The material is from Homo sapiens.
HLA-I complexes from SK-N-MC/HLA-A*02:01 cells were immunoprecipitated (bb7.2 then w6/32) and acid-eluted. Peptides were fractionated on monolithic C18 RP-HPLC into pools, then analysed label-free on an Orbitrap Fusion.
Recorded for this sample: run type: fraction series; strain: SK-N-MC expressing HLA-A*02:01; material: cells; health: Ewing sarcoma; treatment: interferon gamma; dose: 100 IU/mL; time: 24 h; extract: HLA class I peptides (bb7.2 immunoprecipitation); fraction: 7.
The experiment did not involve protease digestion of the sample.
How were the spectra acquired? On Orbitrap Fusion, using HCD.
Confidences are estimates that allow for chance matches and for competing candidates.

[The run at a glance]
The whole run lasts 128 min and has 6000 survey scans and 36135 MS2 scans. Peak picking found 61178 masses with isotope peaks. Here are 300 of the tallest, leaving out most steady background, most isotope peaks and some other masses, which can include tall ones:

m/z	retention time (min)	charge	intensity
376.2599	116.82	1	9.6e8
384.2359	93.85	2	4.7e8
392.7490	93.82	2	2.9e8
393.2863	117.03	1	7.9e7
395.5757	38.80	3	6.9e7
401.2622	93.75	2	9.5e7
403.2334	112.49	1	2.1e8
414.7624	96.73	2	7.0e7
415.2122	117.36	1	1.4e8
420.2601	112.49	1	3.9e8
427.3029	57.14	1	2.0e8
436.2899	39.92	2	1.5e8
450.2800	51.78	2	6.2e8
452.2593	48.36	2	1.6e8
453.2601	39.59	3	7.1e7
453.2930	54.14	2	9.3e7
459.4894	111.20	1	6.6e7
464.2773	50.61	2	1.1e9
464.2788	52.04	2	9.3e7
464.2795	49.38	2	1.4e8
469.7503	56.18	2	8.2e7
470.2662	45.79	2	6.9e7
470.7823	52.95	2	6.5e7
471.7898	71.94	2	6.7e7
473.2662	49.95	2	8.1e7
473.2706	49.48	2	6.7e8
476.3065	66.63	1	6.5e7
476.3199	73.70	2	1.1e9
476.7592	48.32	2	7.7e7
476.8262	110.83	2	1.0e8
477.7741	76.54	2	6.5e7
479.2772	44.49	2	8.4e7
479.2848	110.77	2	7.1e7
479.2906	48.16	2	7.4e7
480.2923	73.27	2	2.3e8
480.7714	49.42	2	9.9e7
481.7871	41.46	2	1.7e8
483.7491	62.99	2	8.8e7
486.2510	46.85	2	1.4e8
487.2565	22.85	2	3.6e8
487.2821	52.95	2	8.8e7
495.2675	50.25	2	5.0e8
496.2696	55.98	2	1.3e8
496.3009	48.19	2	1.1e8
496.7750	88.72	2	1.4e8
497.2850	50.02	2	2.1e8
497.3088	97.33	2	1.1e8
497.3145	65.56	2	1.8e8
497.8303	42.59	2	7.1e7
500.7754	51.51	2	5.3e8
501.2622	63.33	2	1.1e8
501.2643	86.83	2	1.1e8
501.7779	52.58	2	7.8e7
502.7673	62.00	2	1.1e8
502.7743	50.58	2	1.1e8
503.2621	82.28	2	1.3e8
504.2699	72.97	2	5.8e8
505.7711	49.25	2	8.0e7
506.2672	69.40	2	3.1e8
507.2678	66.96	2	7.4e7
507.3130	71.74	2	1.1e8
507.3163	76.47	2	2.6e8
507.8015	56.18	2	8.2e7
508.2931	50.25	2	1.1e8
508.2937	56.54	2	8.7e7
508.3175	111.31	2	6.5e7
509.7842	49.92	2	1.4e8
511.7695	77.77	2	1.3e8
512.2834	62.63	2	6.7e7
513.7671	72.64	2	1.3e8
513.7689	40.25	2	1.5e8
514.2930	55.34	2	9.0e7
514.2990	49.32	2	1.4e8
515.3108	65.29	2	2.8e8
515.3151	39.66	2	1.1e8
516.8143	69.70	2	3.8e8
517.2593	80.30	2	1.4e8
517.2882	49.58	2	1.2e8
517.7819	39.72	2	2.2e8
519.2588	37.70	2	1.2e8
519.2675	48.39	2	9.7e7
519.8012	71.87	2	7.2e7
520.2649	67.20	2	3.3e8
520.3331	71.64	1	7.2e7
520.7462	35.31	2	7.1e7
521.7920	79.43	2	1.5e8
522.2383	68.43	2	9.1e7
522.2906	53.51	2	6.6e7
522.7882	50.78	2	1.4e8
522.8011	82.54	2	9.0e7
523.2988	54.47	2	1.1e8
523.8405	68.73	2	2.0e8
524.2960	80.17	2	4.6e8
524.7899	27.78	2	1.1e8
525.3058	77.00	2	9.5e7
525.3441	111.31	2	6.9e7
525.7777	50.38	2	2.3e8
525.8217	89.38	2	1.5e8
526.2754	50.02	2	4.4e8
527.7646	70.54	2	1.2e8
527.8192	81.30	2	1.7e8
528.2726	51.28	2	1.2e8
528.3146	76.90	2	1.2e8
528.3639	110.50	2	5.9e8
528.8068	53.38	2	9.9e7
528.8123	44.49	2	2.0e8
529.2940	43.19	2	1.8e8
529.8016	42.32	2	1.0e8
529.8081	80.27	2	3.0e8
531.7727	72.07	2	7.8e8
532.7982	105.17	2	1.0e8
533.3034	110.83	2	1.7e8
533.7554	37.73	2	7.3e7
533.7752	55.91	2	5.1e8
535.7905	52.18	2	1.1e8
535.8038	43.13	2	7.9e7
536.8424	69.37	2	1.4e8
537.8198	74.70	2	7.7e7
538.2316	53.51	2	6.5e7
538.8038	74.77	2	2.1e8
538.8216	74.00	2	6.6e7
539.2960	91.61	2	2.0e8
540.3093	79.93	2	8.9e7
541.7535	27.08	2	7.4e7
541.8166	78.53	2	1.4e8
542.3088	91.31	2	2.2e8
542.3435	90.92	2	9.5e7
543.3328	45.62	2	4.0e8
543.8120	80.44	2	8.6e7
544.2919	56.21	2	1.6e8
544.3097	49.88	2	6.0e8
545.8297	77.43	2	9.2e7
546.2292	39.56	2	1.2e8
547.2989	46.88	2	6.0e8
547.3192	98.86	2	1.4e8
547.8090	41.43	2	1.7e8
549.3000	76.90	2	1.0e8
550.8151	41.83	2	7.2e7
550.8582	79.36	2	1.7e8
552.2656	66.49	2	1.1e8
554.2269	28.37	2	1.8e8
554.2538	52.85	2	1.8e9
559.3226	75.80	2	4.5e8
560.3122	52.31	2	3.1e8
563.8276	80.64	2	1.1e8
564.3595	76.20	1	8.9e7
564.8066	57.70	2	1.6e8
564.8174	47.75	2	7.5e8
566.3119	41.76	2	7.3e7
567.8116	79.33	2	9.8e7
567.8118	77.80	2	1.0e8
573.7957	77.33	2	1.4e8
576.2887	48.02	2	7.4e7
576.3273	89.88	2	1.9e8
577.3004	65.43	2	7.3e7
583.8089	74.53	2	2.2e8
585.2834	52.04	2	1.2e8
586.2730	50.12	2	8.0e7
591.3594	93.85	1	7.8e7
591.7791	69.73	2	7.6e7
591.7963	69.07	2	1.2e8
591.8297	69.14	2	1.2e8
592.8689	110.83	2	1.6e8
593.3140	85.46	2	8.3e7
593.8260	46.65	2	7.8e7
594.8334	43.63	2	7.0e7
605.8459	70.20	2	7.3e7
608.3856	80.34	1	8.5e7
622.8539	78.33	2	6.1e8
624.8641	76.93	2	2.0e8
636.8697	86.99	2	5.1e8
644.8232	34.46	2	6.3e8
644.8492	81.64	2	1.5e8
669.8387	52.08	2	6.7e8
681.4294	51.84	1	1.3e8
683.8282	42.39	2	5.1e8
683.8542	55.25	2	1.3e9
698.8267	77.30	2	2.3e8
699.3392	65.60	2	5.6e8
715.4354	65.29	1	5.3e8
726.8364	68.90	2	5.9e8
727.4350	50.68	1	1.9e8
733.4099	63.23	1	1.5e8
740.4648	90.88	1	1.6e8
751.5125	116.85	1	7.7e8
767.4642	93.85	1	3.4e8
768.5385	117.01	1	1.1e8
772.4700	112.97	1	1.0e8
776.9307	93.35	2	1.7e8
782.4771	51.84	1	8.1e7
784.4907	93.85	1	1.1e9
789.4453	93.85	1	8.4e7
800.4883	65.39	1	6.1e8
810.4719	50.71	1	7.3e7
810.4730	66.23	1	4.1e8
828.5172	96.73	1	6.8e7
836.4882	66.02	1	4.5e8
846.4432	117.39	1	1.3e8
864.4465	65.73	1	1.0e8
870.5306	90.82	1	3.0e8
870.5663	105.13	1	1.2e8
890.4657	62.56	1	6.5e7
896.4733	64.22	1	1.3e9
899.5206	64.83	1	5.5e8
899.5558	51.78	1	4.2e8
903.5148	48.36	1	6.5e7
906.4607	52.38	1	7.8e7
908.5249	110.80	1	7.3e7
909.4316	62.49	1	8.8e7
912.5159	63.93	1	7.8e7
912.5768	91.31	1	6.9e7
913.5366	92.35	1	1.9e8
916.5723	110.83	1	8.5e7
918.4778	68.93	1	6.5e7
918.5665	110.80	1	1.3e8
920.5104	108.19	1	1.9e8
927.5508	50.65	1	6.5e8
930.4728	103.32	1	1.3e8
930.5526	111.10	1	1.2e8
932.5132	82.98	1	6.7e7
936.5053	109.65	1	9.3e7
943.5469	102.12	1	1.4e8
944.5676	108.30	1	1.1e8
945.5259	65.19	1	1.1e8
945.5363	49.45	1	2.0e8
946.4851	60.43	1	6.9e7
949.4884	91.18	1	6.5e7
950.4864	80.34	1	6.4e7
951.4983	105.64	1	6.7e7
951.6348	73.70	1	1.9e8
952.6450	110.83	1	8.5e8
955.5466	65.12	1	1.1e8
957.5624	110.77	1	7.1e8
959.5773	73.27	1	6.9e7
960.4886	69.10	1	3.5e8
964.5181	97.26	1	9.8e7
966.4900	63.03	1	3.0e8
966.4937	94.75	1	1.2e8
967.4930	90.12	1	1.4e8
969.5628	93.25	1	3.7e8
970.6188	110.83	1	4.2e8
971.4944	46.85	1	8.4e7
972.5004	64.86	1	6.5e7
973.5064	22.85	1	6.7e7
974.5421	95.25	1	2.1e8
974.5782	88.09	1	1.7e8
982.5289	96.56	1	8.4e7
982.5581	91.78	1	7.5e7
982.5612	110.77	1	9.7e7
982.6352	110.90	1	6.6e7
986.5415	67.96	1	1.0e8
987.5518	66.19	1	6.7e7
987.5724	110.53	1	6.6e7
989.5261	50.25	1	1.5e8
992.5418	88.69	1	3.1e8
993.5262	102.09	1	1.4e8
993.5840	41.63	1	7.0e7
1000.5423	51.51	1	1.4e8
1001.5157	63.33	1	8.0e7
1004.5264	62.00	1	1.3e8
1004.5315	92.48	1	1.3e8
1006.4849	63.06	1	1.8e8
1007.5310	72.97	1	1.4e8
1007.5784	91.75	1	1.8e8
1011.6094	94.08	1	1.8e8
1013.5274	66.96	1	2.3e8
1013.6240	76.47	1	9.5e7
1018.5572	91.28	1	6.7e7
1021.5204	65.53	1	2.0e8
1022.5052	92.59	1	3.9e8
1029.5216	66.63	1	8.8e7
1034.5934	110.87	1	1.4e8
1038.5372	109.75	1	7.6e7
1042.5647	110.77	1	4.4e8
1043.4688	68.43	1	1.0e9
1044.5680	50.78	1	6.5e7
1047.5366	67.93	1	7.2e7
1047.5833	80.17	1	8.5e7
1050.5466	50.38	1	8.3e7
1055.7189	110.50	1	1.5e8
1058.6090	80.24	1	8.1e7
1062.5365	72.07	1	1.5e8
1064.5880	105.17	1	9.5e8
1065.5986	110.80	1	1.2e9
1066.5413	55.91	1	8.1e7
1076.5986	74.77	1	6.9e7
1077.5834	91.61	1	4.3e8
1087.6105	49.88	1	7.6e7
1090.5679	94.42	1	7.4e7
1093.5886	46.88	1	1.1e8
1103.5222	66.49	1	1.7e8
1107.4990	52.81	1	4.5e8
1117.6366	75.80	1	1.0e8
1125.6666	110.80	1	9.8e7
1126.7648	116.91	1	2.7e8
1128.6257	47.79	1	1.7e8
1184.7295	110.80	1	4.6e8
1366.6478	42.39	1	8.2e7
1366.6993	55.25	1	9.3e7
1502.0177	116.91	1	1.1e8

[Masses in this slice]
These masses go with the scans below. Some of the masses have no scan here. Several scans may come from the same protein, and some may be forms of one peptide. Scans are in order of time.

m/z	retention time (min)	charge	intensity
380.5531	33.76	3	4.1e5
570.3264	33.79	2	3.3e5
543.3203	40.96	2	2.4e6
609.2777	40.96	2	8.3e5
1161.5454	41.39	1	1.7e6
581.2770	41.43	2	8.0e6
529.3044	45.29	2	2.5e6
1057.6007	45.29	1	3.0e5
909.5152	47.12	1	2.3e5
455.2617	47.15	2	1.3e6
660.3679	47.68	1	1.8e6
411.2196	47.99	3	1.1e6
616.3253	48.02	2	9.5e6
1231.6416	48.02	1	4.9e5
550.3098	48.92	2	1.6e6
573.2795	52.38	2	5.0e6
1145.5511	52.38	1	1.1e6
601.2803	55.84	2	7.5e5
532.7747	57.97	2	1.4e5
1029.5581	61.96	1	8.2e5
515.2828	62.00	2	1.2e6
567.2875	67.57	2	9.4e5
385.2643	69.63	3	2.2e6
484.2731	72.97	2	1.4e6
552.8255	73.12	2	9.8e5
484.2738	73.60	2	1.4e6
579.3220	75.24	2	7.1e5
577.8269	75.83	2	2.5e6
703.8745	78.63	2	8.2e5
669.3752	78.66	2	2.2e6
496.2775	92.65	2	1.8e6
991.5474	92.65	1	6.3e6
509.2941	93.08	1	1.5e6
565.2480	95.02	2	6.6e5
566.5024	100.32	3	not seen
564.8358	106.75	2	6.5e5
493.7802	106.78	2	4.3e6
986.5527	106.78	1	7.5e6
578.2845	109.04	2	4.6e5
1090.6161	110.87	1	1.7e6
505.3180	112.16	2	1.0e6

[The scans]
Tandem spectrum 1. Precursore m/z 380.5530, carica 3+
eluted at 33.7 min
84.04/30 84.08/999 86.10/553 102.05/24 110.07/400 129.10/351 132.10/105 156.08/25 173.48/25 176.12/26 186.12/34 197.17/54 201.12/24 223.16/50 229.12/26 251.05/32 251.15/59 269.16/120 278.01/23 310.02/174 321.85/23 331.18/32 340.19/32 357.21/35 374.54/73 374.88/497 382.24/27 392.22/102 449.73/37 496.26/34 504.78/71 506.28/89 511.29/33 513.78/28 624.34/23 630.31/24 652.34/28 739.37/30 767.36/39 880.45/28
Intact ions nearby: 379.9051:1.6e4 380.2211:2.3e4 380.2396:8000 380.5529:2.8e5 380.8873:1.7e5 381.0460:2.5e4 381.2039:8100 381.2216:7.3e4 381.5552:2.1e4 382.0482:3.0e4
Peptide matches:
* KLDSGKELHI (0.99)
Fragment annotation:
- y1, 132.10
- y2, 269.16
- y3, 382.24
- y4, 511.29
- y7^2, 392.22
- y8^2, 449.73
- y9^2, 506.28
- b3, 357.21
- b9^2, 504.78
- y2-H2O, 251.15
- y8-H2O, 880.45
- b3-NH3, 340.19
- b9-NH3^2, 496.26
- precursor-H2O^3, 374.54
- precursor-NH3^3, 374.88
- int(GK), 186.12
- int(LD-CO), 201.12
- int(LD), 229.12
- E-H2O immonium, 84.04
- K-NH3 immonium, 84.08
- L/I immonium, 86.10
- E immonium, 102.05
- H immonium, 110.07

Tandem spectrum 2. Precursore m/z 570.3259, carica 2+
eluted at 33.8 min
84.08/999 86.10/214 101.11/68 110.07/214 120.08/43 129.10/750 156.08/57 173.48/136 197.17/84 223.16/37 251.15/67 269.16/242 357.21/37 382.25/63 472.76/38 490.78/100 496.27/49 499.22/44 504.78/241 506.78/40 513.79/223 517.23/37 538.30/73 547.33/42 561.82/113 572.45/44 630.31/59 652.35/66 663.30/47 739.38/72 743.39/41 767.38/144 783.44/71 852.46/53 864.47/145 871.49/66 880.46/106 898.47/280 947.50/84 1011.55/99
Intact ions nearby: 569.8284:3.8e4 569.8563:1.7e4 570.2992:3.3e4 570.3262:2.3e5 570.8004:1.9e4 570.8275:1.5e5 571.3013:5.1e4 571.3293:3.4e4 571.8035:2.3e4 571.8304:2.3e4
The same neutral mass as scan 1, at another charge and at about the same time. The peaks in common include that scan's b3, b9^2, y2 and y3.
Peptide matches:
* KLDSGKELHI (0.99)
Fragment annotation:
- y2, 269.16
- y3, 382.25
- y7, 783.44
- y8, 898.47
- y9, 1011.55
- b3, 357.21
- b8, 871.49
- b9^2, 504.78
- y2-H2O, 251.15
- y8-H2O, 880.46
- b9-NH3^2, 496.27
- a1, 101.11
- precursor-NH3^2, 561.82
- K-NH3 immonium, 84.08
- L/I immonium, 86.10
- H immonium, 110.07

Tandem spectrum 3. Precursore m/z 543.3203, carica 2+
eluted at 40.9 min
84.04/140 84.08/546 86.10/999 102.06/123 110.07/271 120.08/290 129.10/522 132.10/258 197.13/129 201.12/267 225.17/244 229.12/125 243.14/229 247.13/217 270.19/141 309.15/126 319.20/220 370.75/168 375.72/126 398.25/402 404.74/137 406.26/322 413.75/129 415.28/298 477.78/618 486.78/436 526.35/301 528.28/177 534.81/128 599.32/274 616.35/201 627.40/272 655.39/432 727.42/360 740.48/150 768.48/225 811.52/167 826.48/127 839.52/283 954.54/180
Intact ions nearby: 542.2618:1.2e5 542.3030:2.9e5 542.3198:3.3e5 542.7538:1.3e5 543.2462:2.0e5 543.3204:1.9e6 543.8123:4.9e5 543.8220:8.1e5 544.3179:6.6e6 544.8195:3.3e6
Peptide matches:
* RIQKELADI (0.99)
Fragment annotation:
- y1, 132.10
- y2, 247.13
- b2, 270.19
- b3, 398.25
- b4, 526.35
- b5, 655.39
- b6, 768.48
- b7, 839.52
- b8, 954.54
- b8^2, 477.78
- y2-H2O, 229.12
- b5-H2O^2, 319.20
- a5, 627.40
- a6, 740.48
- a7, 811.52
- precursor-NH3^2, 534.81
- int(EL), 243.14
- E-H2O immonium, 84.04
- K-NH3 immonium, 84.08
- L/I immonium, 86.10
- E immonium, 102.06

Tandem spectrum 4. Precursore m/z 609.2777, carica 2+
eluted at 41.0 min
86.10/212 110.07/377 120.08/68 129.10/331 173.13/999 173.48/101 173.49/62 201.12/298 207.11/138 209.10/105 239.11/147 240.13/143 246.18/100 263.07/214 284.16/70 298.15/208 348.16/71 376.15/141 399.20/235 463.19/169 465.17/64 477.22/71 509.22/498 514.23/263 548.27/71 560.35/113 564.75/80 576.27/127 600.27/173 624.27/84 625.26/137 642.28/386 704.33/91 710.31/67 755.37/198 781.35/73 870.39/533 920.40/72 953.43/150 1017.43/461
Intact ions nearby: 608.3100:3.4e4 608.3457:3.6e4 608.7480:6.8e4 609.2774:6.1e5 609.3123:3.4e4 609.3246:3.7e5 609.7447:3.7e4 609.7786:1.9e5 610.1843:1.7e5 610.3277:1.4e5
Peptide matches:
* SLM[Oxidation]DLQDTHAA (0.99)
Fragment annotation:
- y3, 298.15
- y4, 399.20
- y5, 514.23
- y6, 642.28
- y7, 755.37
- y8, 870.39
- y9, 1017.43
- y9^2, 509.22
- b2, 201.12
- b3, 348.16
- b4, 463.19
- b5, 576.27
- b6, 704.33
- b8, 920.40
- b10^2, 564.75
- y6-H2O, 624.27
- y6-NH3, 625.26
- y9-CH4SO, 953.43
- y9-CH4SO^2, 477.22
- b3-CH4SO, 284.16
- a2, 173.13
- a5, 548.27
- precursor-H2O^2, 600.27
- int(HA), 209.10
- int(TH), 239.11
- int(M[Oxidation]D), 263.07
- int(LM[Oxidation]D), 376.15
- L/I immonium, 86.10
- H immonium, 110.07

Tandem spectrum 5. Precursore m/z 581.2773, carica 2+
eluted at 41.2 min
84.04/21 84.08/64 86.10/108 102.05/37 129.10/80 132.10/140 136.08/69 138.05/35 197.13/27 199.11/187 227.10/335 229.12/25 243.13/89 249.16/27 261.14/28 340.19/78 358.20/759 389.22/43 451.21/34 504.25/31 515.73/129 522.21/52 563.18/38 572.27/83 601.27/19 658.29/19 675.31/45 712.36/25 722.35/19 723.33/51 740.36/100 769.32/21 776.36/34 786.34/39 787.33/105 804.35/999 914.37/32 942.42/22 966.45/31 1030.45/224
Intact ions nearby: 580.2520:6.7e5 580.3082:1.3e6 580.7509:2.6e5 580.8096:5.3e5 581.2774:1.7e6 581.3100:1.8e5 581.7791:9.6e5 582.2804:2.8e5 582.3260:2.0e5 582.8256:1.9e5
Peptide matches:
* KLM[Oxidation]DNGEPEL (0.99)
Fragment annotation:
- y1, 132.10
- y2, 261.14
- y3, 358.20
- b3, 389.22
- b4, 504.25
- b6, 675.31
- b7, 804.35
- b8^2, 451.21
- b9, 1030.45
- b9^2, 515.73
- y2-H2O, 243.13
- y3-H2O, 340.19
- b5-NH3, 601.27
- b6-NH3, 658.29
- b7-CH4SO, 740.36
- b7-H2O, 786.34
- b7-NH3, 787.33
- b9-CH4SO, 966.45
- a7, 776.36
- precursor-H2O^2, 572.27
- int(EP-CO), 199.11
- int(EP), 227.10
- E-H2O immonium, 84.04
- K-NH3 immonium, 84.08
- L/I immonium, 86.10
- E immonium, 102.05

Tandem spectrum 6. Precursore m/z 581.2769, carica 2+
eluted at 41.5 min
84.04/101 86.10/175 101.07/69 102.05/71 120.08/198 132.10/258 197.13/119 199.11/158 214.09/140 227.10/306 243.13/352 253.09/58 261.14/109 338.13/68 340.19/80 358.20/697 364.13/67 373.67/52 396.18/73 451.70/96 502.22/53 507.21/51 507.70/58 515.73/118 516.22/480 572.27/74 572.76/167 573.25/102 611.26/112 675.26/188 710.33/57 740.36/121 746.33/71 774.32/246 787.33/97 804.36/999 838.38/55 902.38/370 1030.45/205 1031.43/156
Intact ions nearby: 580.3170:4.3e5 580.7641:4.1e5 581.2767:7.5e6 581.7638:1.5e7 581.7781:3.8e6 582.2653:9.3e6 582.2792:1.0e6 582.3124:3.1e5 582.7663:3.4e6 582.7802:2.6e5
Same precursor as scan 5 and at about the same time. Recurring here: scan 5's b7, b9, b9^2, y1, y2 and y3.
Peptide matches:
* KLM[Oxidation]DNGEPEL (0.90)
Fragment annotation:
- y1, 132.10
- y2, 261.14
- y3, 358.20
- b7, 804.36
- b9, 1030.45
- b9^2, 515.73
- y2-H2O, 243.13
- y3-H2O, 340.19
- b7-NH3, 787.33
- b9-NH3^2, 507.21
- precursor-H2O^2, 572.27
- precursor-NH3^2, 572.76
- int(EP-CO), 199.11
- int(EP), 227.10
- E-H2O immonium, 84.04
- L/I immonium, 86.10
- E immonium, 102.05
Looks chimeric with: FM[Oxidation]QHDVQEL (2+, m/z 581.76): b5 675.26, y6 740.36, b6 774.32, b7 902.38

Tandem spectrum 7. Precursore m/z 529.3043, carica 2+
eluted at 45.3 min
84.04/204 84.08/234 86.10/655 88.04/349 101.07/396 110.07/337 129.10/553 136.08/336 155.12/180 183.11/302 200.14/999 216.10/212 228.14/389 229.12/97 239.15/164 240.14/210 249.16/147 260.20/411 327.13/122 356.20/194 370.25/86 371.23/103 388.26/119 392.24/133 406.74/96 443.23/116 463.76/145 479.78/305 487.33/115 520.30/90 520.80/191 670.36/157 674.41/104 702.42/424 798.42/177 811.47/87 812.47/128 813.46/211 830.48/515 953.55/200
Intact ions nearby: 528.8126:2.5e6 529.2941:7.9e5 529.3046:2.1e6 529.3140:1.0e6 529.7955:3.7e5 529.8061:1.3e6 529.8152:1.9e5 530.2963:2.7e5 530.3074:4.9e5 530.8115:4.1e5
Peptide matches:
* NLQSQVQKL (0.99)
Fragment annotation:
- y2, 260.20
- y3, 388.26
- y4, 487.33
- y6, 702.42
- y7, 830.48
- b2, 228.14
- b3, 356.20
- b4, 443.23
- b6, 670.36
- b7, 798.42
- b8^2, 463.76
- y3-H2O, 370.25
- y3-NH3, 371.23
- y7-H2O, 812.47
- y7-NH3, 813.46
- y7-H2O^2, 406.74
- a2, 200.14
- precursor-H2O^2, 520.30
- int(QS), 216.10
- Q-NH3 immonium, 84.04
- K-NH3 immonium, 84.08
- L/I immonium, 86.10
- Q immonium, 101.07

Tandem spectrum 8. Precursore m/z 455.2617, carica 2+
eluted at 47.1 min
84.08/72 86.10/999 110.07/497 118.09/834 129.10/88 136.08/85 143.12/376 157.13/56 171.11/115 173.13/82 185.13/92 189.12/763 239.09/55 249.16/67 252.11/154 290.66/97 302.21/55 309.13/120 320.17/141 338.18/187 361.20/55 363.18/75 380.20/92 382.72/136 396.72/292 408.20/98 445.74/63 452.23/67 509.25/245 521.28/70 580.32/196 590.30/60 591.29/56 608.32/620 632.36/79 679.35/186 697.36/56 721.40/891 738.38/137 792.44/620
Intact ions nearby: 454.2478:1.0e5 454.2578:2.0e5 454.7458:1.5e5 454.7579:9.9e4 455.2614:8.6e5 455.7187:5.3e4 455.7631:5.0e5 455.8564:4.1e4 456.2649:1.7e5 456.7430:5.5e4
Peptide matches:
* SIHNGVIAV (0.99)
Fragment annotation:
- y1, 118.09
- y2, 189.12
- y3, 302.21
- b3, 338.18
- b4, 452.23
- b5, 509.25
- b6, 608.32
- b7, 721.40
- b7^2, 361.20
- b8, 792.44
- b8^2, 396.72
- y2-H2O, 171.11
- b3-H2O, 320.17
- b6-H2O, 590.30
- b6-NH3, 591.29
- a2, 173.13
- a6, 580.32
- int(IA-CO), 157.13
- int(IA), 185.13
- int(HN), 252.11
- int(HNG), 309.13
- int(HNGV), 408.20
- L/I immonium, 86.10
- H immonium, 110.07

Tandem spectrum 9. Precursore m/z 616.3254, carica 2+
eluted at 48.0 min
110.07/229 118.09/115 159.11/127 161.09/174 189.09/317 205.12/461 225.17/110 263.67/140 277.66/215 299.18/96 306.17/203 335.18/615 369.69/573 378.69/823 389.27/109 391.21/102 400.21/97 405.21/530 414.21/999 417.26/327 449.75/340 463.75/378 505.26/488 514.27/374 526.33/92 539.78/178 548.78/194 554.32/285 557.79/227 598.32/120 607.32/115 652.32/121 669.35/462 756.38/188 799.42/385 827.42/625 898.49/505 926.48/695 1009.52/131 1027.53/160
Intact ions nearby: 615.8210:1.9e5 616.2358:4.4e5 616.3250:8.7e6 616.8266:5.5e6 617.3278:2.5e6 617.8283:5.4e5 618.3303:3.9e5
Peptide matches:
* RLFHDSAVTSV (0.99)
Fragment annotation:
- y1, 118.09
- y2, 205.12
- y3, 306.17
- b3, 417.26
- b4, 554.32
- b5, 669.35
- b5^2, 335.18
- b6, 756.38
- b6^2, 378.69
- b7, 827.42
- b7^2, 414.21
- b8, 926.48
- b8^2, 463.75
- b9, 1027.53
- b9^2, 514.27
- b10^2, 557.79
- b5-NH3, 652.32
- b6-H2O^2, 369.69
- b7-H2O^2, 405.21
- b9-H2O, 1009.52
- b9-H2O^2, 505.26
- b10-H2O^2, 548.78
- a3, 389.27
- a4, 526.33
- a7, 799.42
- a8, 898.49
- precursor-H2O^2, 607.32
- int(TS-CO), 161.09
- int(TS), 189.09
- H immonium, 110.07

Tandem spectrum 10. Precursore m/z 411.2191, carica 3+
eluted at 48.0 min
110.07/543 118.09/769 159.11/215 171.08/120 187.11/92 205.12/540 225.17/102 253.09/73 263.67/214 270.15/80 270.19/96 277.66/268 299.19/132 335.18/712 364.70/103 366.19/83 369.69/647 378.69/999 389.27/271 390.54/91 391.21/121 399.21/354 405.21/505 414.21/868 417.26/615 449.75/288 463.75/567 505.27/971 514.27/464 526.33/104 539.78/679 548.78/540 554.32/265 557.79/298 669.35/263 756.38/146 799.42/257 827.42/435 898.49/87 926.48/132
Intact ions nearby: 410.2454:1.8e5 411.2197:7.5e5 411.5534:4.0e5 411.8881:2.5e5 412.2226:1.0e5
The same neutral mass as scan 9, in a different charge state and at about the same time. The peaks in common include scan 9's b7, b7^2, b8, b8^2, b9^2, b10^2, y1 and y2.
Peptide matches:
* RLFHDSAVTSV (0.99)
Fragment annotation:
- y1, 118.09
- y2, 205.12
- b2, 270.19
- b3, 417.26
- b4, 554.32
- b4^2, 277.66
- b5, 669.35
- b5^2, 335.18
- b6, 756.38
- b6^2, 378.69
- b7, 827.42
- b7^2, 414.21
- b8, 926.48
- b8^2, 463.75
- b9^2, 514.27
- b10^2, 557.79
- y2-H2O, 187.11
- b6-H2O^2, 369.69
- b7-H2O^2, 405.21
- b9-H2O^2, 505.27
- b10-H2O^2, 548.78
- a3, 389.27
- a4, 526.33
- a7, 799.42
- a8, 898.49
- int(HD), 253.09
- H immonium, 110.07

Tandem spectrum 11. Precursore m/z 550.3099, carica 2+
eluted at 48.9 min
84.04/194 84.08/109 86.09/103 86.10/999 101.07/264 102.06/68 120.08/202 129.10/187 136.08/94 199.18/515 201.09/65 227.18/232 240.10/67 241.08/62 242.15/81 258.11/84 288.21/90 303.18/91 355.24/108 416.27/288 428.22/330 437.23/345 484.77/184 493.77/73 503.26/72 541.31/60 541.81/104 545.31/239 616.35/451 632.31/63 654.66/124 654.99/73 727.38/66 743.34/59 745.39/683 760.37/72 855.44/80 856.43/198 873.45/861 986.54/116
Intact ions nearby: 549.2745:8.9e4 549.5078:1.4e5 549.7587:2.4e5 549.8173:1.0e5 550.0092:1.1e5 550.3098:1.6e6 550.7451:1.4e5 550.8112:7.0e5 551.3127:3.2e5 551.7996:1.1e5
Peptide matches:
* LLQEAEQRL (0.99)
Fragment annotation:
- y2, 288.21
- y3, 416.27
- y4, 545.31
- y5, 616.35
- y6, 745.39
- y7, 873.45
- y7^2, 437.23
- y8, 986.54
- y8^2, 493.77
- b2, 227.18
- b3, 355.24
- b8^2, 484.77
- y6-H2O, 727.38
- y7-H2O, 855.44
- y7-NH3, 856.43
- y7-H2O^2, 428.22
- a2, 199.18
- precursor-H2O^2, 541.31
- precursor-NH3^2, 541.81
- int(EA), 201.09
- int(QE-H2O), 240.10
- int(LQ), 242.15
- int(QE), 258.11
- E-H2O immonium, 84.04
- L/I immonium, 86.10
- Q immonium, 101.07
- E immonium, 102.06

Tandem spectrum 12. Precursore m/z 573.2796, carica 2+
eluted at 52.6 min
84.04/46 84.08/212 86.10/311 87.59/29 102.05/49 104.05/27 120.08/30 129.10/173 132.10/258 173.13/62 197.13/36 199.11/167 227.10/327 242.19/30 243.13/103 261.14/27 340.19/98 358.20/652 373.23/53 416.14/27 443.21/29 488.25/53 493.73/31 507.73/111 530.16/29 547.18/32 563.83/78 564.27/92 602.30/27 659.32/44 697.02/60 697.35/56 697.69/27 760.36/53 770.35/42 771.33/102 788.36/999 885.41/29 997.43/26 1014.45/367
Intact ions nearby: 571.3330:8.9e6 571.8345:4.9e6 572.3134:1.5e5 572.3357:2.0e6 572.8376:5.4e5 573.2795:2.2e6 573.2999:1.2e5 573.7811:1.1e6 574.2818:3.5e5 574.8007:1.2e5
Relative to scan 6, the neutral mass is about 15.99 Da lighter. The peaks in common include scan 6's y1, y2 and y3. Moved by the same mass, divided by the ion's charge: scan 6's b7 to 788.36, b9 to 1014.45, b9^2 to 507.73.
Peptide matches:
* KLMDNGEPEL (0.99)
Fragment annotation:
- y1, 132.10
- y2, 261.14
- y3, 358.20
- b2, 242.19
- b3, 373.23
- b4, 488.25
- b5, 602.30
- b6, 659.32
- b7, 788.36
- b8, 885.41
- b8^2, 443.21
- b9, 1014.45
- b9^2, 507.73
- y2-H2O, 243.13
- y3-H2O, 340.19
- b7-H2O, 770.35
- b7-NH3, 771.33
- b9-NH3, 997.43
- a7, 760.36
- precursor-H2O^2, 564.27
- int(EP-CO), 199.11
- int(EP), 227.10
- int(DNGE), 416.14
- E-H2O immonium, 84.04
- K-NH3 immonium, 84.08
- L/I immonium, 86.10
- E immonium, 102.05
- M immonium, 104.05

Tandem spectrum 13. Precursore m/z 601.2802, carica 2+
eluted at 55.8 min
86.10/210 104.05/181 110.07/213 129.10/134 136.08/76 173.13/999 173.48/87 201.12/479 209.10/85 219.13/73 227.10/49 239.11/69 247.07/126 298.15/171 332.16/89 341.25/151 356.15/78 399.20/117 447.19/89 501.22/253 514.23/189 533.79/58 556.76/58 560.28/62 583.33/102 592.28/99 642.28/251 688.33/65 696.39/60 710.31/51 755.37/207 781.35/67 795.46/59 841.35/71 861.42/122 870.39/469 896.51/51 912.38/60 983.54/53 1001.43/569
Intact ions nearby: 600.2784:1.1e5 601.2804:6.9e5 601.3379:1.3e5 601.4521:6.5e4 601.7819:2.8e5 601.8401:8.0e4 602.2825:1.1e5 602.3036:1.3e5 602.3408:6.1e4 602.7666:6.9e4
Compared with scan 4, this peptide measures about 15.99 Da lighter. The peaks in common include that scan's b2, y3, y4, y5, y6, y7 and y8. Shifted by that mass, divided by the ion's charge: scan 4's b3 to 332.16, b4 to 447.19, b5 to 560.28, b6 to 688.33, b10^2 to 556.76.
Peptide matches:
* SLMDLQDTHAA (0.99)
Fragment annotation:
- y3, 298.15
- y4, 399.20
- y5, 514.23
- y6, 642.28
- y7, 755.37
- y8, 870.39
- y9, 1001.43
- y9^2, 501.22
- b2, 201.12
- b3, 332.16
- b4, 447.19
- b5, 560.28
- b6, 688.33
- b10^2, 556.76
- a2, 173.13
- precursor-H2O^2, 592.28
- int(HA), 209.10
- int(TH), 239.11
- int(MD), 247.07
- L/I immonium, 86.10
- M immonium, 104.05
- H immonium, 110.07

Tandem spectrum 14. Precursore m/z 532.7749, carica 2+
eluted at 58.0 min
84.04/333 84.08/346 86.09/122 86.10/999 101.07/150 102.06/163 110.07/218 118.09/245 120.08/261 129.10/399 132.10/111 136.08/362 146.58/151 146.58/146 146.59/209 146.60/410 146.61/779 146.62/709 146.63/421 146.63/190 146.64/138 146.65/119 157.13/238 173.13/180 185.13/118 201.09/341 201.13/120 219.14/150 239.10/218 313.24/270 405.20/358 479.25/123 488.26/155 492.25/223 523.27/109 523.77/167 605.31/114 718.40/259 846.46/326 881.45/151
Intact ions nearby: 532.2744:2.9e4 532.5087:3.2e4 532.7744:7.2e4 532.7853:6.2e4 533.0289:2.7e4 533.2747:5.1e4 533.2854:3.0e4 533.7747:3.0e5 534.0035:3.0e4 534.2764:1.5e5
Peptide matches: no reliable match

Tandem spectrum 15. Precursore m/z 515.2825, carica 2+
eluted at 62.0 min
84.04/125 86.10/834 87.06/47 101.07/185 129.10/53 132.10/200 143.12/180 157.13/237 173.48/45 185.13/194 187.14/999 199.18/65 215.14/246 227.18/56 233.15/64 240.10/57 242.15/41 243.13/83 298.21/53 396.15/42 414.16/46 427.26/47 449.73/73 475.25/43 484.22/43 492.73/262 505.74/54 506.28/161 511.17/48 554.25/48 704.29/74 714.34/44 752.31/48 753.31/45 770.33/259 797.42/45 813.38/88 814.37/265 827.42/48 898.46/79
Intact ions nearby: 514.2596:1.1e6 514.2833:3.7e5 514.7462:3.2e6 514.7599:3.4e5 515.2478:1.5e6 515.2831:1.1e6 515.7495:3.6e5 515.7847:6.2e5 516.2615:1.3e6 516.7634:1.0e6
Peptide matches:
* ALLEQQNTI (0.99)
Fragment annotation:
- y1, 132.10
- y2, 233.15
- y4, 475.25
- b2, 185.13
- b3, 298.21
- b4, 427.26
- b7, 797.42
- b8, 898.46
- y2-H2O, 215.14
- y6-H2O, 714.34
- y7-H2O, 827.42
- a2, 157.13
- precursor-H2O^2, 506.28
- int(LL-CO), 199.18
- int(LL), 227.18
- int(LE), 243.13
- E-H2O immonium, 84.04
- L/I immonium, 86.10
- N immonium, 87.06
- Q immonium, 101.07

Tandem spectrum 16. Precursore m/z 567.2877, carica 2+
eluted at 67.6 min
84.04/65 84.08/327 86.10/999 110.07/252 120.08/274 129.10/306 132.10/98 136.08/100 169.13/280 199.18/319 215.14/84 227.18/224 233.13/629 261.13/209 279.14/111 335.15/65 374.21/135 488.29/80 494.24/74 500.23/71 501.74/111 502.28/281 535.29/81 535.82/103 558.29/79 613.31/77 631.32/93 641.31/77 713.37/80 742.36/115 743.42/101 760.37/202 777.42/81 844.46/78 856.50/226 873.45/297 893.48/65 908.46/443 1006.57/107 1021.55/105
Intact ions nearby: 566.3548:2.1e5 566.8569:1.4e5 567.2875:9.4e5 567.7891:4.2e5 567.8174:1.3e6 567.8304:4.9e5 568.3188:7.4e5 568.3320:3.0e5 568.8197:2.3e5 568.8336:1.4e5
Peptide matches:
* M[Oxidation]IIEGGHFTL (0.90)
Fragment annotation:
- y1, 132.10
- y6, 631.32
- y7, 760.37
- y8, 873.45
- b2, 261.13
- b3, 374.21
- b9^2, 501.74
- y2-H2O, 215.14
- y6-H2O, 613.31
- y7-H2O, 742.36
- a2, 233.13
- precursor-CH4SO^2, 535.29
- precursor-H2O^2, 558.29
- int(II-CO), 199.18
- int(II), 227.18
- E-H2O immonium, 84.04
- L/I immonium, 86.10
- H immonium, 110.07
- F immonium, 120.08

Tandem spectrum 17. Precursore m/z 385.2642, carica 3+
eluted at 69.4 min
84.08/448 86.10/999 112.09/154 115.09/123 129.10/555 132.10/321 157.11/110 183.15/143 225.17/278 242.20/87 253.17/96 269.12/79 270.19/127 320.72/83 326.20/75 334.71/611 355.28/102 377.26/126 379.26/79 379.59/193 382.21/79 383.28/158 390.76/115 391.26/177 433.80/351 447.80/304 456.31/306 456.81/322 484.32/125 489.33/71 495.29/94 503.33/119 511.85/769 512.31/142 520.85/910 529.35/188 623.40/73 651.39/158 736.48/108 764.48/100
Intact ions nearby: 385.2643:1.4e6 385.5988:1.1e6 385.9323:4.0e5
Peptide matches:
* RIIERLLKL (0.99)
Fragment annotation:
- y1, 132.10
- b2, 270.19
- b3, 383.28
- b4, 512.31
- b5^2, 334.71
- b6^2, 391.26
- b7^2, 447.80
- b8^2, 511.85
- b2-NH3, 253.17
- b4-NH3, 495.29
- b5-NH3, 651.39
- b5-NH3^2, 326.20
- b6-NH3, 764.48
- b8-NH3^2, 503.33
- a2, 242.20
- a3, 355.28
- a4, 484.32
- precursor-H2O^3, 379.26
- precursor-NH3^3, 379.59
- K-NH3 immonium, 84.08
- L/I immonium, 86.10
- R-NH3 immonium, 112.09

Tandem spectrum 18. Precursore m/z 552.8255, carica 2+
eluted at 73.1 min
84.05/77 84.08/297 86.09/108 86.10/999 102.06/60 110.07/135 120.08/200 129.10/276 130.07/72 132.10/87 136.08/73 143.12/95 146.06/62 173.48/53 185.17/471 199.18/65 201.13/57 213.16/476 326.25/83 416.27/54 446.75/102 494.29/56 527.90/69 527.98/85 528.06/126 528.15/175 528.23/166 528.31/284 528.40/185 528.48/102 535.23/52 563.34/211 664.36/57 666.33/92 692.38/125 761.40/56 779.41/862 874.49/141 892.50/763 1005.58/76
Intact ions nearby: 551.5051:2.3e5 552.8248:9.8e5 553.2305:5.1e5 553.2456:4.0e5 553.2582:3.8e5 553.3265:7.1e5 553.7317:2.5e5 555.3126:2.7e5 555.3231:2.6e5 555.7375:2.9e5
Peptide matches:
* VLISEFQRL (0.99)
Fragment annotation:
- y1, 132.10
- y3, 416.27
- y4, 563.34
- y5, 692.38
- y6, 779.41
- y7, 892.50
- y7^2, 446.75
- y8, 1005.58
- b2, 213.16
- b3, 326.25
- y6-H2O, 761.40
- y7-H2O, 874.49
- y8-H2O^2, 494.29
- a2, 185.17
- int(IS), 201.13
- E-H2O immonium, 84.05
- L/I immonium, 86.10
- E immonium, 102.06
- F immonium, 120.08

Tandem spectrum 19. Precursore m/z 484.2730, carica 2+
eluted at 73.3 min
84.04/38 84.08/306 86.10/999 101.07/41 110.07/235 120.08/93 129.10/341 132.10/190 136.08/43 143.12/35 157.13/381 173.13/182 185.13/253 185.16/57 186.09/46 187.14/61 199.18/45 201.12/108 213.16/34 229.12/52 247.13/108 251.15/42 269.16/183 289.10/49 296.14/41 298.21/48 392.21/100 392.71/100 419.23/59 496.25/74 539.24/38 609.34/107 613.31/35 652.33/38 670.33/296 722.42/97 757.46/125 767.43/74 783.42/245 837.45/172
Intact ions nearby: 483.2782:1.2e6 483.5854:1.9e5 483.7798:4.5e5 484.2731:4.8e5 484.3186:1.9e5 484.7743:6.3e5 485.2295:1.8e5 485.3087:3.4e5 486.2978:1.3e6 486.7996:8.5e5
Peptide matches:
* ALIGQCIHI (0.99)
Fragment annotation:
- y1, 132.10
- y2, 269.16
- y5, 613.31
- y6, 670.33
- y7, 783.42
- y7^2, 392.21
- b2, 185.13
- b3, 298.21
- y2-H2O, 251.15
- a2, 157.13
- int(GQ), 186.09
- int(GQC), 289.10
- Q-NH3 immonium, 84.04
- L/I immonium, 86.10
- Q immonium, 101.07
- H immonium, 110.07
- y7^2+i, 392.71

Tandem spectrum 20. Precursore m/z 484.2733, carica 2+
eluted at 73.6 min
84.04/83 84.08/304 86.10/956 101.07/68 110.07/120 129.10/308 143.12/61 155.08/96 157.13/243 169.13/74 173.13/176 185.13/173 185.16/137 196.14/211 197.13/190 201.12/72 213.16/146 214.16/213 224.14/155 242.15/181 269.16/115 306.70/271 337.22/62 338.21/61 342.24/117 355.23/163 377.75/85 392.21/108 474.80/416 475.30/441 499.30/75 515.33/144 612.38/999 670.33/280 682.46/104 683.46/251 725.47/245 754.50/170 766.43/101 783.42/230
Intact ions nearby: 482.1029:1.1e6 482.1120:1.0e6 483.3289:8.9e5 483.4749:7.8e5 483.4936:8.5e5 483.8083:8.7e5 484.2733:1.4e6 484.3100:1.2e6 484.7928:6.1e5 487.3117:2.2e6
Same precursor as scan 19 and at about the same time. Recurring here: scan 19's b2, y2, y6, y7 and y7^2.
Peptide matches:
* ALIGQCIHI (0.98)
Fragment annotation:
- y2, 269.16
- y6, 670.33
- y7, 783.42
- y7^2, 392.21
- b2, 185.13
- b4, 355.23
- b4-H2O, 337.22
- a2, 157.13
- Q-NH3 immonium, 84.04
- L/I immonium, 86.10
- Q immonium, 101.07
- H immonium, 110.07

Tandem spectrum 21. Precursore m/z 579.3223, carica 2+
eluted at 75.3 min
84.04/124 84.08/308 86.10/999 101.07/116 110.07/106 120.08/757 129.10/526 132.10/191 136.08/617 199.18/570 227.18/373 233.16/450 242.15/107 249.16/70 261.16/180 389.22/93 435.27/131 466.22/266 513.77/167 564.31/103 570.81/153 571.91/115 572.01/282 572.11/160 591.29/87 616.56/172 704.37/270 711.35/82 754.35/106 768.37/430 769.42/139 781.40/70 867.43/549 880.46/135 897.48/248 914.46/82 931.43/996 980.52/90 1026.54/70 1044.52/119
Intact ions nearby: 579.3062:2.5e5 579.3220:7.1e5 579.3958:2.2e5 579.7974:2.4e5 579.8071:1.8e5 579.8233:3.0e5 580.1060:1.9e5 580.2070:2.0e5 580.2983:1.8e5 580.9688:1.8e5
Peptide matches:
* FLQAKFYQL (0.90)
Fragment annotation:
- y1, 132.10
- y6, 769.42
- y7, 897.48
- b2, 261.16
- b3, 389.22
- b8, 1026.54
- b8^2, 513.77
- y2-H2O, 242.15
- a2, 233.16
- precursor-NH3^2, 570.81
- Q-NH3 immonium, 84.04
- K-NH3 immonium, 84.08
- L/I immonium, 86.10
- Q immonium, 101.07
- F immonium, 120.08
- Y immonium, 136.08
Looks chimeric with: ILYGM[Oxidation]EFRL (2+, m/z 579.31): b2 227.18, y3 435.27, y4 564.31, y5 711.35, y6 768.37, y7 931.43, y8 1044.52

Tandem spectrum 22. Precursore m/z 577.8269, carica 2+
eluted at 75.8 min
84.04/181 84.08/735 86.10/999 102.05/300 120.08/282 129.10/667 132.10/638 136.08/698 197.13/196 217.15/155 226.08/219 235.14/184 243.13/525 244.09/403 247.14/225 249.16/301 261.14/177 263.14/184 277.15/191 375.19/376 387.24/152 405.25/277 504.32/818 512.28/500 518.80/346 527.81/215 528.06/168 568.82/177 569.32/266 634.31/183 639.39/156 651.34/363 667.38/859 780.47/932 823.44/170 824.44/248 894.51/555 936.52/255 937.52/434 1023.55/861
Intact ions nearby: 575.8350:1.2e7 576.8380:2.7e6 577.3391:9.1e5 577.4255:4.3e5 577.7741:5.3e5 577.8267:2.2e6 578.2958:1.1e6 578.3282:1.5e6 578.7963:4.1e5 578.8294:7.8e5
Peptide matches:
* KLYVYINEL (0.99)
Fragment annotation:
- y1, 132.10
- y2, 261.14
- y3, 375.19
- y5, 651.34
- b3, 405.25
- b4, 504.32
- b5, 667.38
- b6, 780.47
- b7, 894.51
- b8, 1023.55
- b8^2, 512.28
- y2-H2O, 243.13
- y5-NH3, 634.31
- b3-H2O, 387.24
- a5, 639.39
- precursor-H2O^2, 568.82
- precursor-NH3^2, 569.32
- int(NE-H2O), 226.08
- int(YV-CO), 235.14
- int(NE), 244.09
- int(LY-CO), 249.16
- int(YV), 263.14
- int(LY), 277.15
- E-H2O immonium, 84.04
- K-NH3 immonium, 84.08
- L/I immonium, 86.10
- E immonium, 102.05
- Y immonium, 136.08

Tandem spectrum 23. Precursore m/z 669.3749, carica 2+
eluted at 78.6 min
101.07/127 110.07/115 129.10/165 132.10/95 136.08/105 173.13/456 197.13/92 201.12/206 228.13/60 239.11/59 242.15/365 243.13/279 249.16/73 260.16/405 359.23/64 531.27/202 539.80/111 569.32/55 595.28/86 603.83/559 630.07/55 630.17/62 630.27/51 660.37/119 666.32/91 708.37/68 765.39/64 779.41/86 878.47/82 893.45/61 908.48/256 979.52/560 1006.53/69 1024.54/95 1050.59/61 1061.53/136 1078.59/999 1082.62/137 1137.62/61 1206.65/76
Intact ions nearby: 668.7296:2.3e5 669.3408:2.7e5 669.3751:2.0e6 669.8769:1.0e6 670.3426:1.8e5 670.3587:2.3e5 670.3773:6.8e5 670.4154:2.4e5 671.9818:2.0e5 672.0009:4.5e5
Peptide matches:
* SLLGLTHGEAVQL (0.99)
Fragment annotation:
- y1, 132.10
- y2, 260.16
- y3, 359.23
- y10, 1024.54
- y11, 1137.62
- y11^2, 569.32
- b2, 201.12
- b9, 908.48
- b10, 979.52
- b11, 1078.59
- b11^2, 539.80
- b12, 1206.65
- b12^2, 603.83
- y2-H2O, 242.15
- y2-NH3, 243.13
- y10-H2O, 1006.53
- a2, 173.13
- a11, 1050.59
- precursor-H2O^2, 660.37
- int(VQ), 228.13
- int(TH), 239.11
- Q immonium, 101.07
- H immonium, 110.07

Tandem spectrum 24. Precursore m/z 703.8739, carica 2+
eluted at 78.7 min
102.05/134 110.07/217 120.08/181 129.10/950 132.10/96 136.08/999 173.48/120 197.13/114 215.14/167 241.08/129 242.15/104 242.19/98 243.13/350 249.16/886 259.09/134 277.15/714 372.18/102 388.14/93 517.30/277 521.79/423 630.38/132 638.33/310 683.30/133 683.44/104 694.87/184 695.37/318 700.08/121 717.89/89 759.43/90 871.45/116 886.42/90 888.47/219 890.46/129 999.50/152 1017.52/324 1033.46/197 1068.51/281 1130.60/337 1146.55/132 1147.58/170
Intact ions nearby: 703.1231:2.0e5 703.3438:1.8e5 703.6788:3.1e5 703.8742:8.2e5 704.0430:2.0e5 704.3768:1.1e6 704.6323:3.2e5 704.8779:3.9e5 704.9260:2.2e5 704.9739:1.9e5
Peptide matches:
* YLIEEELKEQL (0.99)
Fragment annotation:
- y1, 132.10
- y4, 517.30
- y5, 630.38
- y6, 759.43
- y7, 888.47
- y8, 1017.52
- y9, 1130.60
- b2, 277.15
- b7, 890.46
- b9, 1147.58
- b10^2, 638.33
- y2-H2O, 242.15
- y2-NH3, 243.13
- y3-NH3, 372.18
- y7-NH3, 871.45
- y8-H2O, 999.50
- a2, 249.16
- precursor-H2O^2, 694.87
- precursor-NH3^2, 695.37
- int(EE-H2O), 241.08
- int(LK), 242.19
- int(EE), 259.09
- int(EEE), 388.14
- E immonium, 102.05
- Y immonium, 136.08

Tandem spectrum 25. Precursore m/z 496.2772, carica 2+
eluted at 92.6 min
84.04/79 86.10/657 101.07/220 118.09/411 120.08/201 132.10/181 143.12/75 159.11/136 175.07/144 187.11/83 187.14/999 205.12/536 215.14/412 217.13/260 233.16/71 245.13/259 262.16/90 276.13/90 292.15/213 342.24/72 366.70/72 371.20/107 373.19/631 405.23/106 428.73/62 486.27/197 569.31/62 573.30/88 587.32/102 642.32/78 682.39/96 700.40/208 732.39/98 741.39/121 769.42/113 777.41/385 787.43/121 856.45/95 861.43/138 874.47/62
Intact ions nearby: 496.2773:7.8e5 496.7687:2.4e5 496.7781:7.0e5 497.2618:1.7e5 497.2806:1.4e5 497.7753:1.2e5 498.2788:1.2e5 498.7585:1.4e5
Peptide matches:
* TLPFQLSSV (0.99)
Fragment annotation:
- y1, 118.09
- y2, 205.12
- y3, 292.15
- y4, 405.23
- y7, 777.41
- b2, 215.14
- b5, 587.32
- b6, 700.40
- b7, 787.43
- b8, 874.47
- y2-H2O, 187.11
- b5-H2O, 569.31
- b6-H2O, 682.39
- b7-H2O, 769.42
- b8-H2O, 856.45
- a2, 187.14
- int(SS), 175.07
- int(PF-CO), 217.13
- int(PF), 245.13
- int(FQ), 276.13
- int(PFQ), 373.19
- int(LPFQ), 486.27
- int(PFQLS), 573.30
- Q-NH3 immonium, 84.04
- L/I immonium, 86.10
- Q immonium, 101.07
- F immonium, 120.08

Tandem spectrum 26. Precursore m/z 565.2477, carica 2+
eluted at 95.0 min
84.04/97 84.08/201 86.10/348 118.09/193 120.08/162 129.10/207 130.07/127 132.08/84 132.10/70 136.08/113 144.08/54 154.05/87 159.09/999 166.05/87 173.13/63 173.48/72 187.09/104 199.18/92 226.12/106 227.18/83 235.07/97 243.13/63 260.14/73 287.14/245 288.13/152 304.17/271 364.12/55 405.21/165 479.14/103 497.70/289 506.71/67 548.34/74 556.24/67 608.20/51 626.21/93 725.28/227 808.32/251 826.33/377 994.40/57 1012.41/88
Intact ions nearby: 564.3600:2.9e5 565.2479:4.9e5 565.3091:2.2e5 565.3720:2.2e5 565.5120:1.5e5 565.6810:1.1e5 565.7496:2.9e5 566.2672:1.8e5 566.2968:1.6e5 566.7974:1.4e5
Peptide matches:
* SM[Oxidation]EDFVTWV (0.99)
Fragment annotation:
- y1, 118.09
- y2, 304.17
- y3, 405.21
- b2, 235.07
- b3, 364.12
- b4, 479.14
- b5, 626.21
- b6, 725.28
- b7, 826.33
- b8, 1012.41
- b5-H2O, 608.20
- b7-H2O, 808.32
- b8-H2O, 994.40
- precursor-H2O^2, 556.24
- int(TW-CO), 260.14
- int(TW), 288.13
- E-H2O immonium, 84.04
- F immonium, 120.08
- W immonium, 159.09

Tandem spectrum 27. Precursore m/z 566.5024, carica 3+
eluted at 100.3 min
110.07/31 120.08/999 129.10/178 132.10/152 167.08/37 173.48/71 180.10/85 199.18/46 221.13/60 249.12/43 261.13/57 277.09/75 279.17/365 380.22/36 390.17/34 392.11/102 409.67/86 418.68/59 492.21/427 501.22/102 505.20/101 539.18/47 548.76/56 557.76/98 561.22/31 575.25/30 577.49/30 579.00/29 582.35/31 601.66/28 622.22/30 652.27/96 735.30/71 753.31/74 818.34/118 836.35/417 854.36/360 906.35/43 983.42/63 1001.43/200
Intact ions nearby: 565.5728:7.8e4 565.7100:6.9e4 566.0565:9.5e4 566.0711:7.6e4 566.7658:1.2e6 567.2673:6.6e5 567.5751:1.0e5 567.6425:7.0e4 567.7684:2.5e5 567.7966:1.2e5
Peptide matches: no confident match
Several fragments fit a peptide of similar m/z: IM[Oxidation]EDFTTFL (2+, m/z 566.77): y1 132.10, b2 261.13, y2 279.17, y3 380.22, b3 390.17, b4 505.20, b5 652.27, b6 753.31, b7 854.36, b8 1001.43

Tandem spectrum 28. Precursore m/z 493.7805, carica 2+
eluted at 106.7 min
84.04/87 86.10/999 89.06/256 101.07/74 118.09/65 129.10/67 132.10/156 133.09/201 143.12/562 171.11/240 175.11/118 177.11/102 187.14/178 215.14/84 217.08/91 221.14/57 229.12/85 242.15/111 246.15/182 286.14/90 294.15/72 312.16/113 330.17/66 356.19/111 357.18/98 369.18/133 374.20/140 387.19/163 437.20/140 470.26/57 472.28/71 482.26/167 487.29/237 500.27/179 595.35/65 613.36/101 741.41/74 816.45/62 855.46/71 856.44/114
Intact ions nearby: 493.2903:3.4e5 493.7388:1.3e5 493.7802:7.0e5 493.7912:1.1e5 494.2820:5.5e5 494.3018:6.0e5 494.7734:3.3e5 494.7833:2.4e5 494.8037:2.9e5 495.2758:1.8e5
Peptide matches:
* GLDTILQNL (0.99)
Fragment annotation:
- y1, 132.10
- y2, 246.15
- y3, 374.20
- y4, 487.29
- y7, 816.45
- b2, 171.11
- b3, 286.14
- b4, 387.19
- b5, 500.27
- b6, 613.36
- b7, 741.41
- b8, 855.46
- y2-NH3, 229.12
- y3-H2O, 356.19
- y3-NH3, 357.18
- y4-NH3, 470.26
- b4-H2O, 369.18
- b5-H2O, 482.26
- b6-H2O, 595.35
- a2, 143.12
- a5, 472.28
- int(TI-CO), 187.14
- int(TI), 215.14
- int(DT), 217.08
- int(LQ), 242.15
- int(LDT-H2O), 312.16
- int(LDT), 330.17
- Q-NH3 immonium, 84.04
- L/I immonium, 86.10
- Q immonium, 101.07

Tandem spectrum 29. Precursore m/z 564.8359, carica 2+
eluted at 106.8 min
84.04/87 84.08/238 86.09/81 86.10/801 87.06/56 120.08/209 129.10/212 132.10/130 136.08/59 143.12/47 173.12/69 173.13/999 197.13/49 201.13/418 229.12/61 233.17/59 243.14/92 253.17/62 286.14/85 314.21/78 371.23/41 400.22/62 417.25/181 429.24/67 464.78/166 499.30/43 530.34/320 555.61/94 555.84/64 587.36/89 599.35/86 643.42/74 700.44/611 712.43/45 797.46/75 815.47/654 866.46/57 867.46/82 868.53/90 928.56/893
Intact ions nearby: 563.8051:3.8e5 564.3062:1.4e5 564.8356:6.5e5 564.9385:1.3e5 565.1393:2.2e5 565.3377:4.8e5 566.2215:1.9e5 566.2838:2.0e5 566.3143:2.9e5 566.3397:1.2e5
Peptide matches:
* SILDGIIREL (0.99)
Fragment annotation:
- y1, 132.10
- y3, 417.25
- y4, 530.34
- y5, 643.42
- y6, 700.44
- y7, 815.47
- y8, 928.56
- y8^2, 464.78
- b2, 201.13
- b3, 314.21
- b4, 429.24
- b6, 599.35
- b7, 712.43
- b8, 868.53
- b9^2, 499.30
- y2-H2O, 243.14
- y3-NH3, 400.22
- y7-H2O, 797.46
- a2, 173.13
- precursor-H2O^2, 555.84
- int(LD), 229.12
- int(LDG), 286.14
- E-H2O immonium, 84.04
- L/I immonium, 86.10

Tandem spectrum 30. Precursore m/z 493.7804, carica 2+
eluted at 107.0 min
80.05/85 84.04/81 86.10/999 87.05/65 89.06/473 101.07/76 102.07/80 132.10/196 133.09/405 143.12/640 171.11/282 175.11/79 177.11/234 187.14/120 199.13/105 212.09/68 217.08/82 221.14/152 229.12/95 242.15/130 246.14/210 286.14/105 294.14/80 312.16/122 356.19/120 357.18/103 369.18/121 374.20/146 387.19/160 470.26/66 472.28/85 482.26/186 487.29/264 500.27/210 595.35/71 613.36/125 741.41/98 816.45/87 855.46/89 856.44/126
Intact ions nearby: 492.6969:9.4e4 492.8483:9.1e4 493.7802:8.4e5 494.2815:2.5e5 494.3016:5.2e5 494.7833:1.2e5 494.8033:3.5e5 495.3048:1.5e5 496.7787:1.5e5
Same precursor as scan 28 and at about the same time. Shared peaks include scan 28's b6, b7, b8, y1, y2, y3, y4 and y7.
Peptide matches:
* GLDTILQNL (0.99)
Fragment annotation:
- y1, 132.10
- y2, 246.14
- y3, 374.20
- y4, 487.29
- y7, 816.45
- b2, 171.11
- b3, 286.14
- b4, 387.19
- b5, 500.27
- b6, 613.36
- b7, 741.41
- b8, 855.46
- y2-NH3, 229.12
- y3-H2O, 356.19
- y3-NH3, 357.18
- y4-NH3, 470.26
- b4-H2O, 369.18
- b5-H2O, 482.26
- b6-H2O, 595.35
- a2, 143.12
- a5, 472.28
- int(DT), 217.08
- int(LQ), 242.15
- Q-NH3 immonium, 84.04
- L/I immonium, 86.10
- N immonium, 87.05
- Q immonium, 101.07

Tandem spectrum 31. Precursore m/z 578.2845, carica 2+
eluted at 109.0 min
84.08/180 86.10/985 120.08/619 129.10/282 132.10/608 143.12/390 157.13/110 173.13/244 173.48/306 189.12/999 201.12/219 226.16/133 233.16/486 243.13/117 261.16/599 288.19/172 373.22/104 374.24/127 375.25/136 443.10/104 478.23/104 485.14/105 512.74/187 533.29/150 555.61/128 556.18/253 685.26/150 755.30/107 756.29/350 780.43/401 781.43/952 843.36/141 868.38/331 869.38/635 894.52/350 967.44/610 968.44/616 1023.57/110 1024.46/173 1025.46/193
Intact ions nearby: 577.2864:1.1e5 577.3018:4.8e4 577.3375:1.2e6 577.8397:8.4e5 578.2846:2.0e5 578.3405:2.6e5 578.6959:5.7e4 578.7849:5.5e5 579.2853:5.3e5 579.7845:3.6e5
Peptide matches: unidentified

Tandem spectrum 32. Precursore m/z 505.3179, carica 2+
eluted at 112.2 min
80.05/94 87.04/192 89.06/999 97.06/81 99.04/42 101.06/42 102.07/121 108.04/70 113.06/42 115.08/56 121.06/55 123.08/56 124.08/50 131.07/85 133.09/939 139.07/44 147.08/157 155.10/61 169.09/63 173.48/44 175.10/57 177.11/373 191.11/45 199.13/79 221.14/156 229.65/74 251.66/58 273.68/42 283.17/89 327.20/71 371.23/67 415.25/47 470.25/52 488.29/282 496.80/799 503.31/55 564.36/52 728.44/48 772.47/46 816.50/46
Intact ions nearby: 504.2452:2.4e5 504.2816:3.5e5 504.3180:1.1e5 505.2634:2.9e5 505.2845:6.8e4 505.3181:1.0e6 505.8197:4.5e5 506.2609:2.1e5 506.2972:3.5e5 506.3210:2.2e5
Peptide matches: unidentified

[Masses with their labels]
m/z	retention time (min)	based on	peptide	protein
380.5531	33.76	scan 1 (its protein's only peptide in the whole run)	KLDSGKELHI	HSP90AA1 (or a close relative) (rests on one peptide)
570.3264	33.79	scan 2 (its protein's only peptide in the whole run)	KLDSGKELHI	HSP90AA1 (or a close relative) (rests on one peptide)
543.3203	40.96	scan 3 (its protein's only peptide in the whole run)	RIQKELADI	UBE2E1 (rests on one peptide)
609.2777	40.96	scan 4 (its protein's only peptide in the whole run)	SLM[Oxidation]DLQDTHAA	RASAL2 (rests on one peptide)
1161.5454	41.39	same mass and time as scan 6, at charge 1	KLM[Oxidation]DNGEPEL	MORC2
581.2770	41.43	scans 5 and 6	KLM[Oxidation]DNGEPEL	MORC2
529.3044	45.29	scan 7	NLQSQVQKL	PEG10
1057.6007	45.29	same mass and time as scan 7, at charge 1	NLQSQVQKL	PEG10
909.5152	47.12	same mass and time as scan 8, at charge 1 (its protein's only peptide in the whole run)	SIHNGVIAV	PRR5 (rests on one peptide)
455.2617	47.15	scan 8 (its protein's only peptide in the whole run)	SIHNGVIAV	PRR5 (rests on one peptide)
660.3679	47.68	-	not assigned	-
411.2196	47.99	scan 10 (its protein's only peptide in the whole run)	RLFHDSAVTSV	DCAF4 (or a close relative) (rests on one peptide)
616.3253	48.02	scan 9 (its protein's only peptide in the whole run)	RLFHDSAVTSV	DCAF4 (or a close relative) (rests on one peptide)
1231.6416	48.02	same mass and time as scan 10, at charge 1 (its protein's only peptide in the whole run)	RLFHDSAVTSV	DCAF4 (or a close relative) (rests on one peptide)
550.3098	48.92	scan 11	LLQEAEQRL	COG4
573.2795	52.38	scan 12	KLMDNGEPEL	MORC2
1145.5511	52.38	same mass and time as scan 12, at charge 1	KLMDNGEPEL	MORC2
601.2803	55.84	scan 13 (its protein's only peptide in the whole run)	SLMDLQDTHAA	RASAL2 (rests on one peptide)
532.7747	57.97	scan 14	not assigned	-
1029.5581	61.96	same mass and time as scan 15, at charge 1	ALLEQQNTI	COG4
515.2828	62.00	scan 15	ALLEQQNTI	COG4
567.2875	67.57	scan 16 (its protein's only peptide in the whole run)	M[Oxidation]IIEGGHFTL	CHD1L (rests on one peptide)
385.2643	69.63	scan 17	RIIERLLKL	DGAT1
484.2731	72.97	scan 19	ALIGQCIHI	PEG10
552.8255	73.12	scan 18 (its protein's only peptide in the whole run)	VLISEFQRL	ILRUN (rests on one peptide)
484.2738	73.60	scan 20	ALIGQCIHI	PEG10
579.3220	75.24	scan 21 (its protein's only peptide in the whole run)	FLQAKFYQL	ZSWIM1 (rests on one peptide)
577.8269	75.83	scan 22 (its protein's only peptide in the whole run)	KLYVYINEL	DAXX (rests on one peptide)
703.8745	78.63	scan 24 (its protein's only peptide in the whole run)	YLIEEELKEQL	CCDC15 (rests on one peptide)
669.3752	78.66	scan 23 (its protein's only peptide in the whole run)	SLLGLTHGEAVQL	SCRIB (rests on one peptide)
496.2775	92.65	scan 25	TLPFQLSSV	MORC2
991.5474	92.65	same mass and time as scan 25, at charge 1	TLPFQLSSV	MORC2
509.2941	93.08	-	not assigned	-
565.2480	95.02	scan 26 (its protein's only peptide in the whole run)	SM[Oxidation]EDFVTWV	IMP3 (rests on one peptide)
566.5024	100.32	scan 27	not assigned	-
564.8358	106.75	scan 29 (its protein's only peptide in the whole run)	SILDGIIREL	BRWD3 (rests on one peptide)
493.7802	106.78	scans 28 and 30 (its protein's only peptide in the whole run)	GLDTILQNL	ZMYM1 (rests on one peptide)
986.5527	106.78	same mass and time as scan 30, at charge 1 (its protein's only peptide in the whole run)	GLDTILQNL	ZMYM1 (rests on one peptide)
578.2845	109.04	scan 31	not assigned	-
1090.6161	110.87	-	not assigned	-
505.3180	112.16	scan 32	not assigned	-

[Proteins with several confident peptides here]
- Scans 5, 6, 12 and 25: 2 peptides of ATPase MORC2 (MORC2, Q9Y6X9). These scans cover residues 205-214 and 507-515 of its 1032 residues.
- Scans 7, 19 and 20: 2 peptides of Retrotransposon-derived protein PEG10 (PEG10, Q86TG7). These scans cover residues 29-37 and 229-237 of its 708 residues.
- Scans 11 and 15: 2 peptides of Conserved oligomeric Golgi complex subunit 4 (COG4, Q9H9E3). These scans cover residues 62-70 and 187-195 of its 785 residues.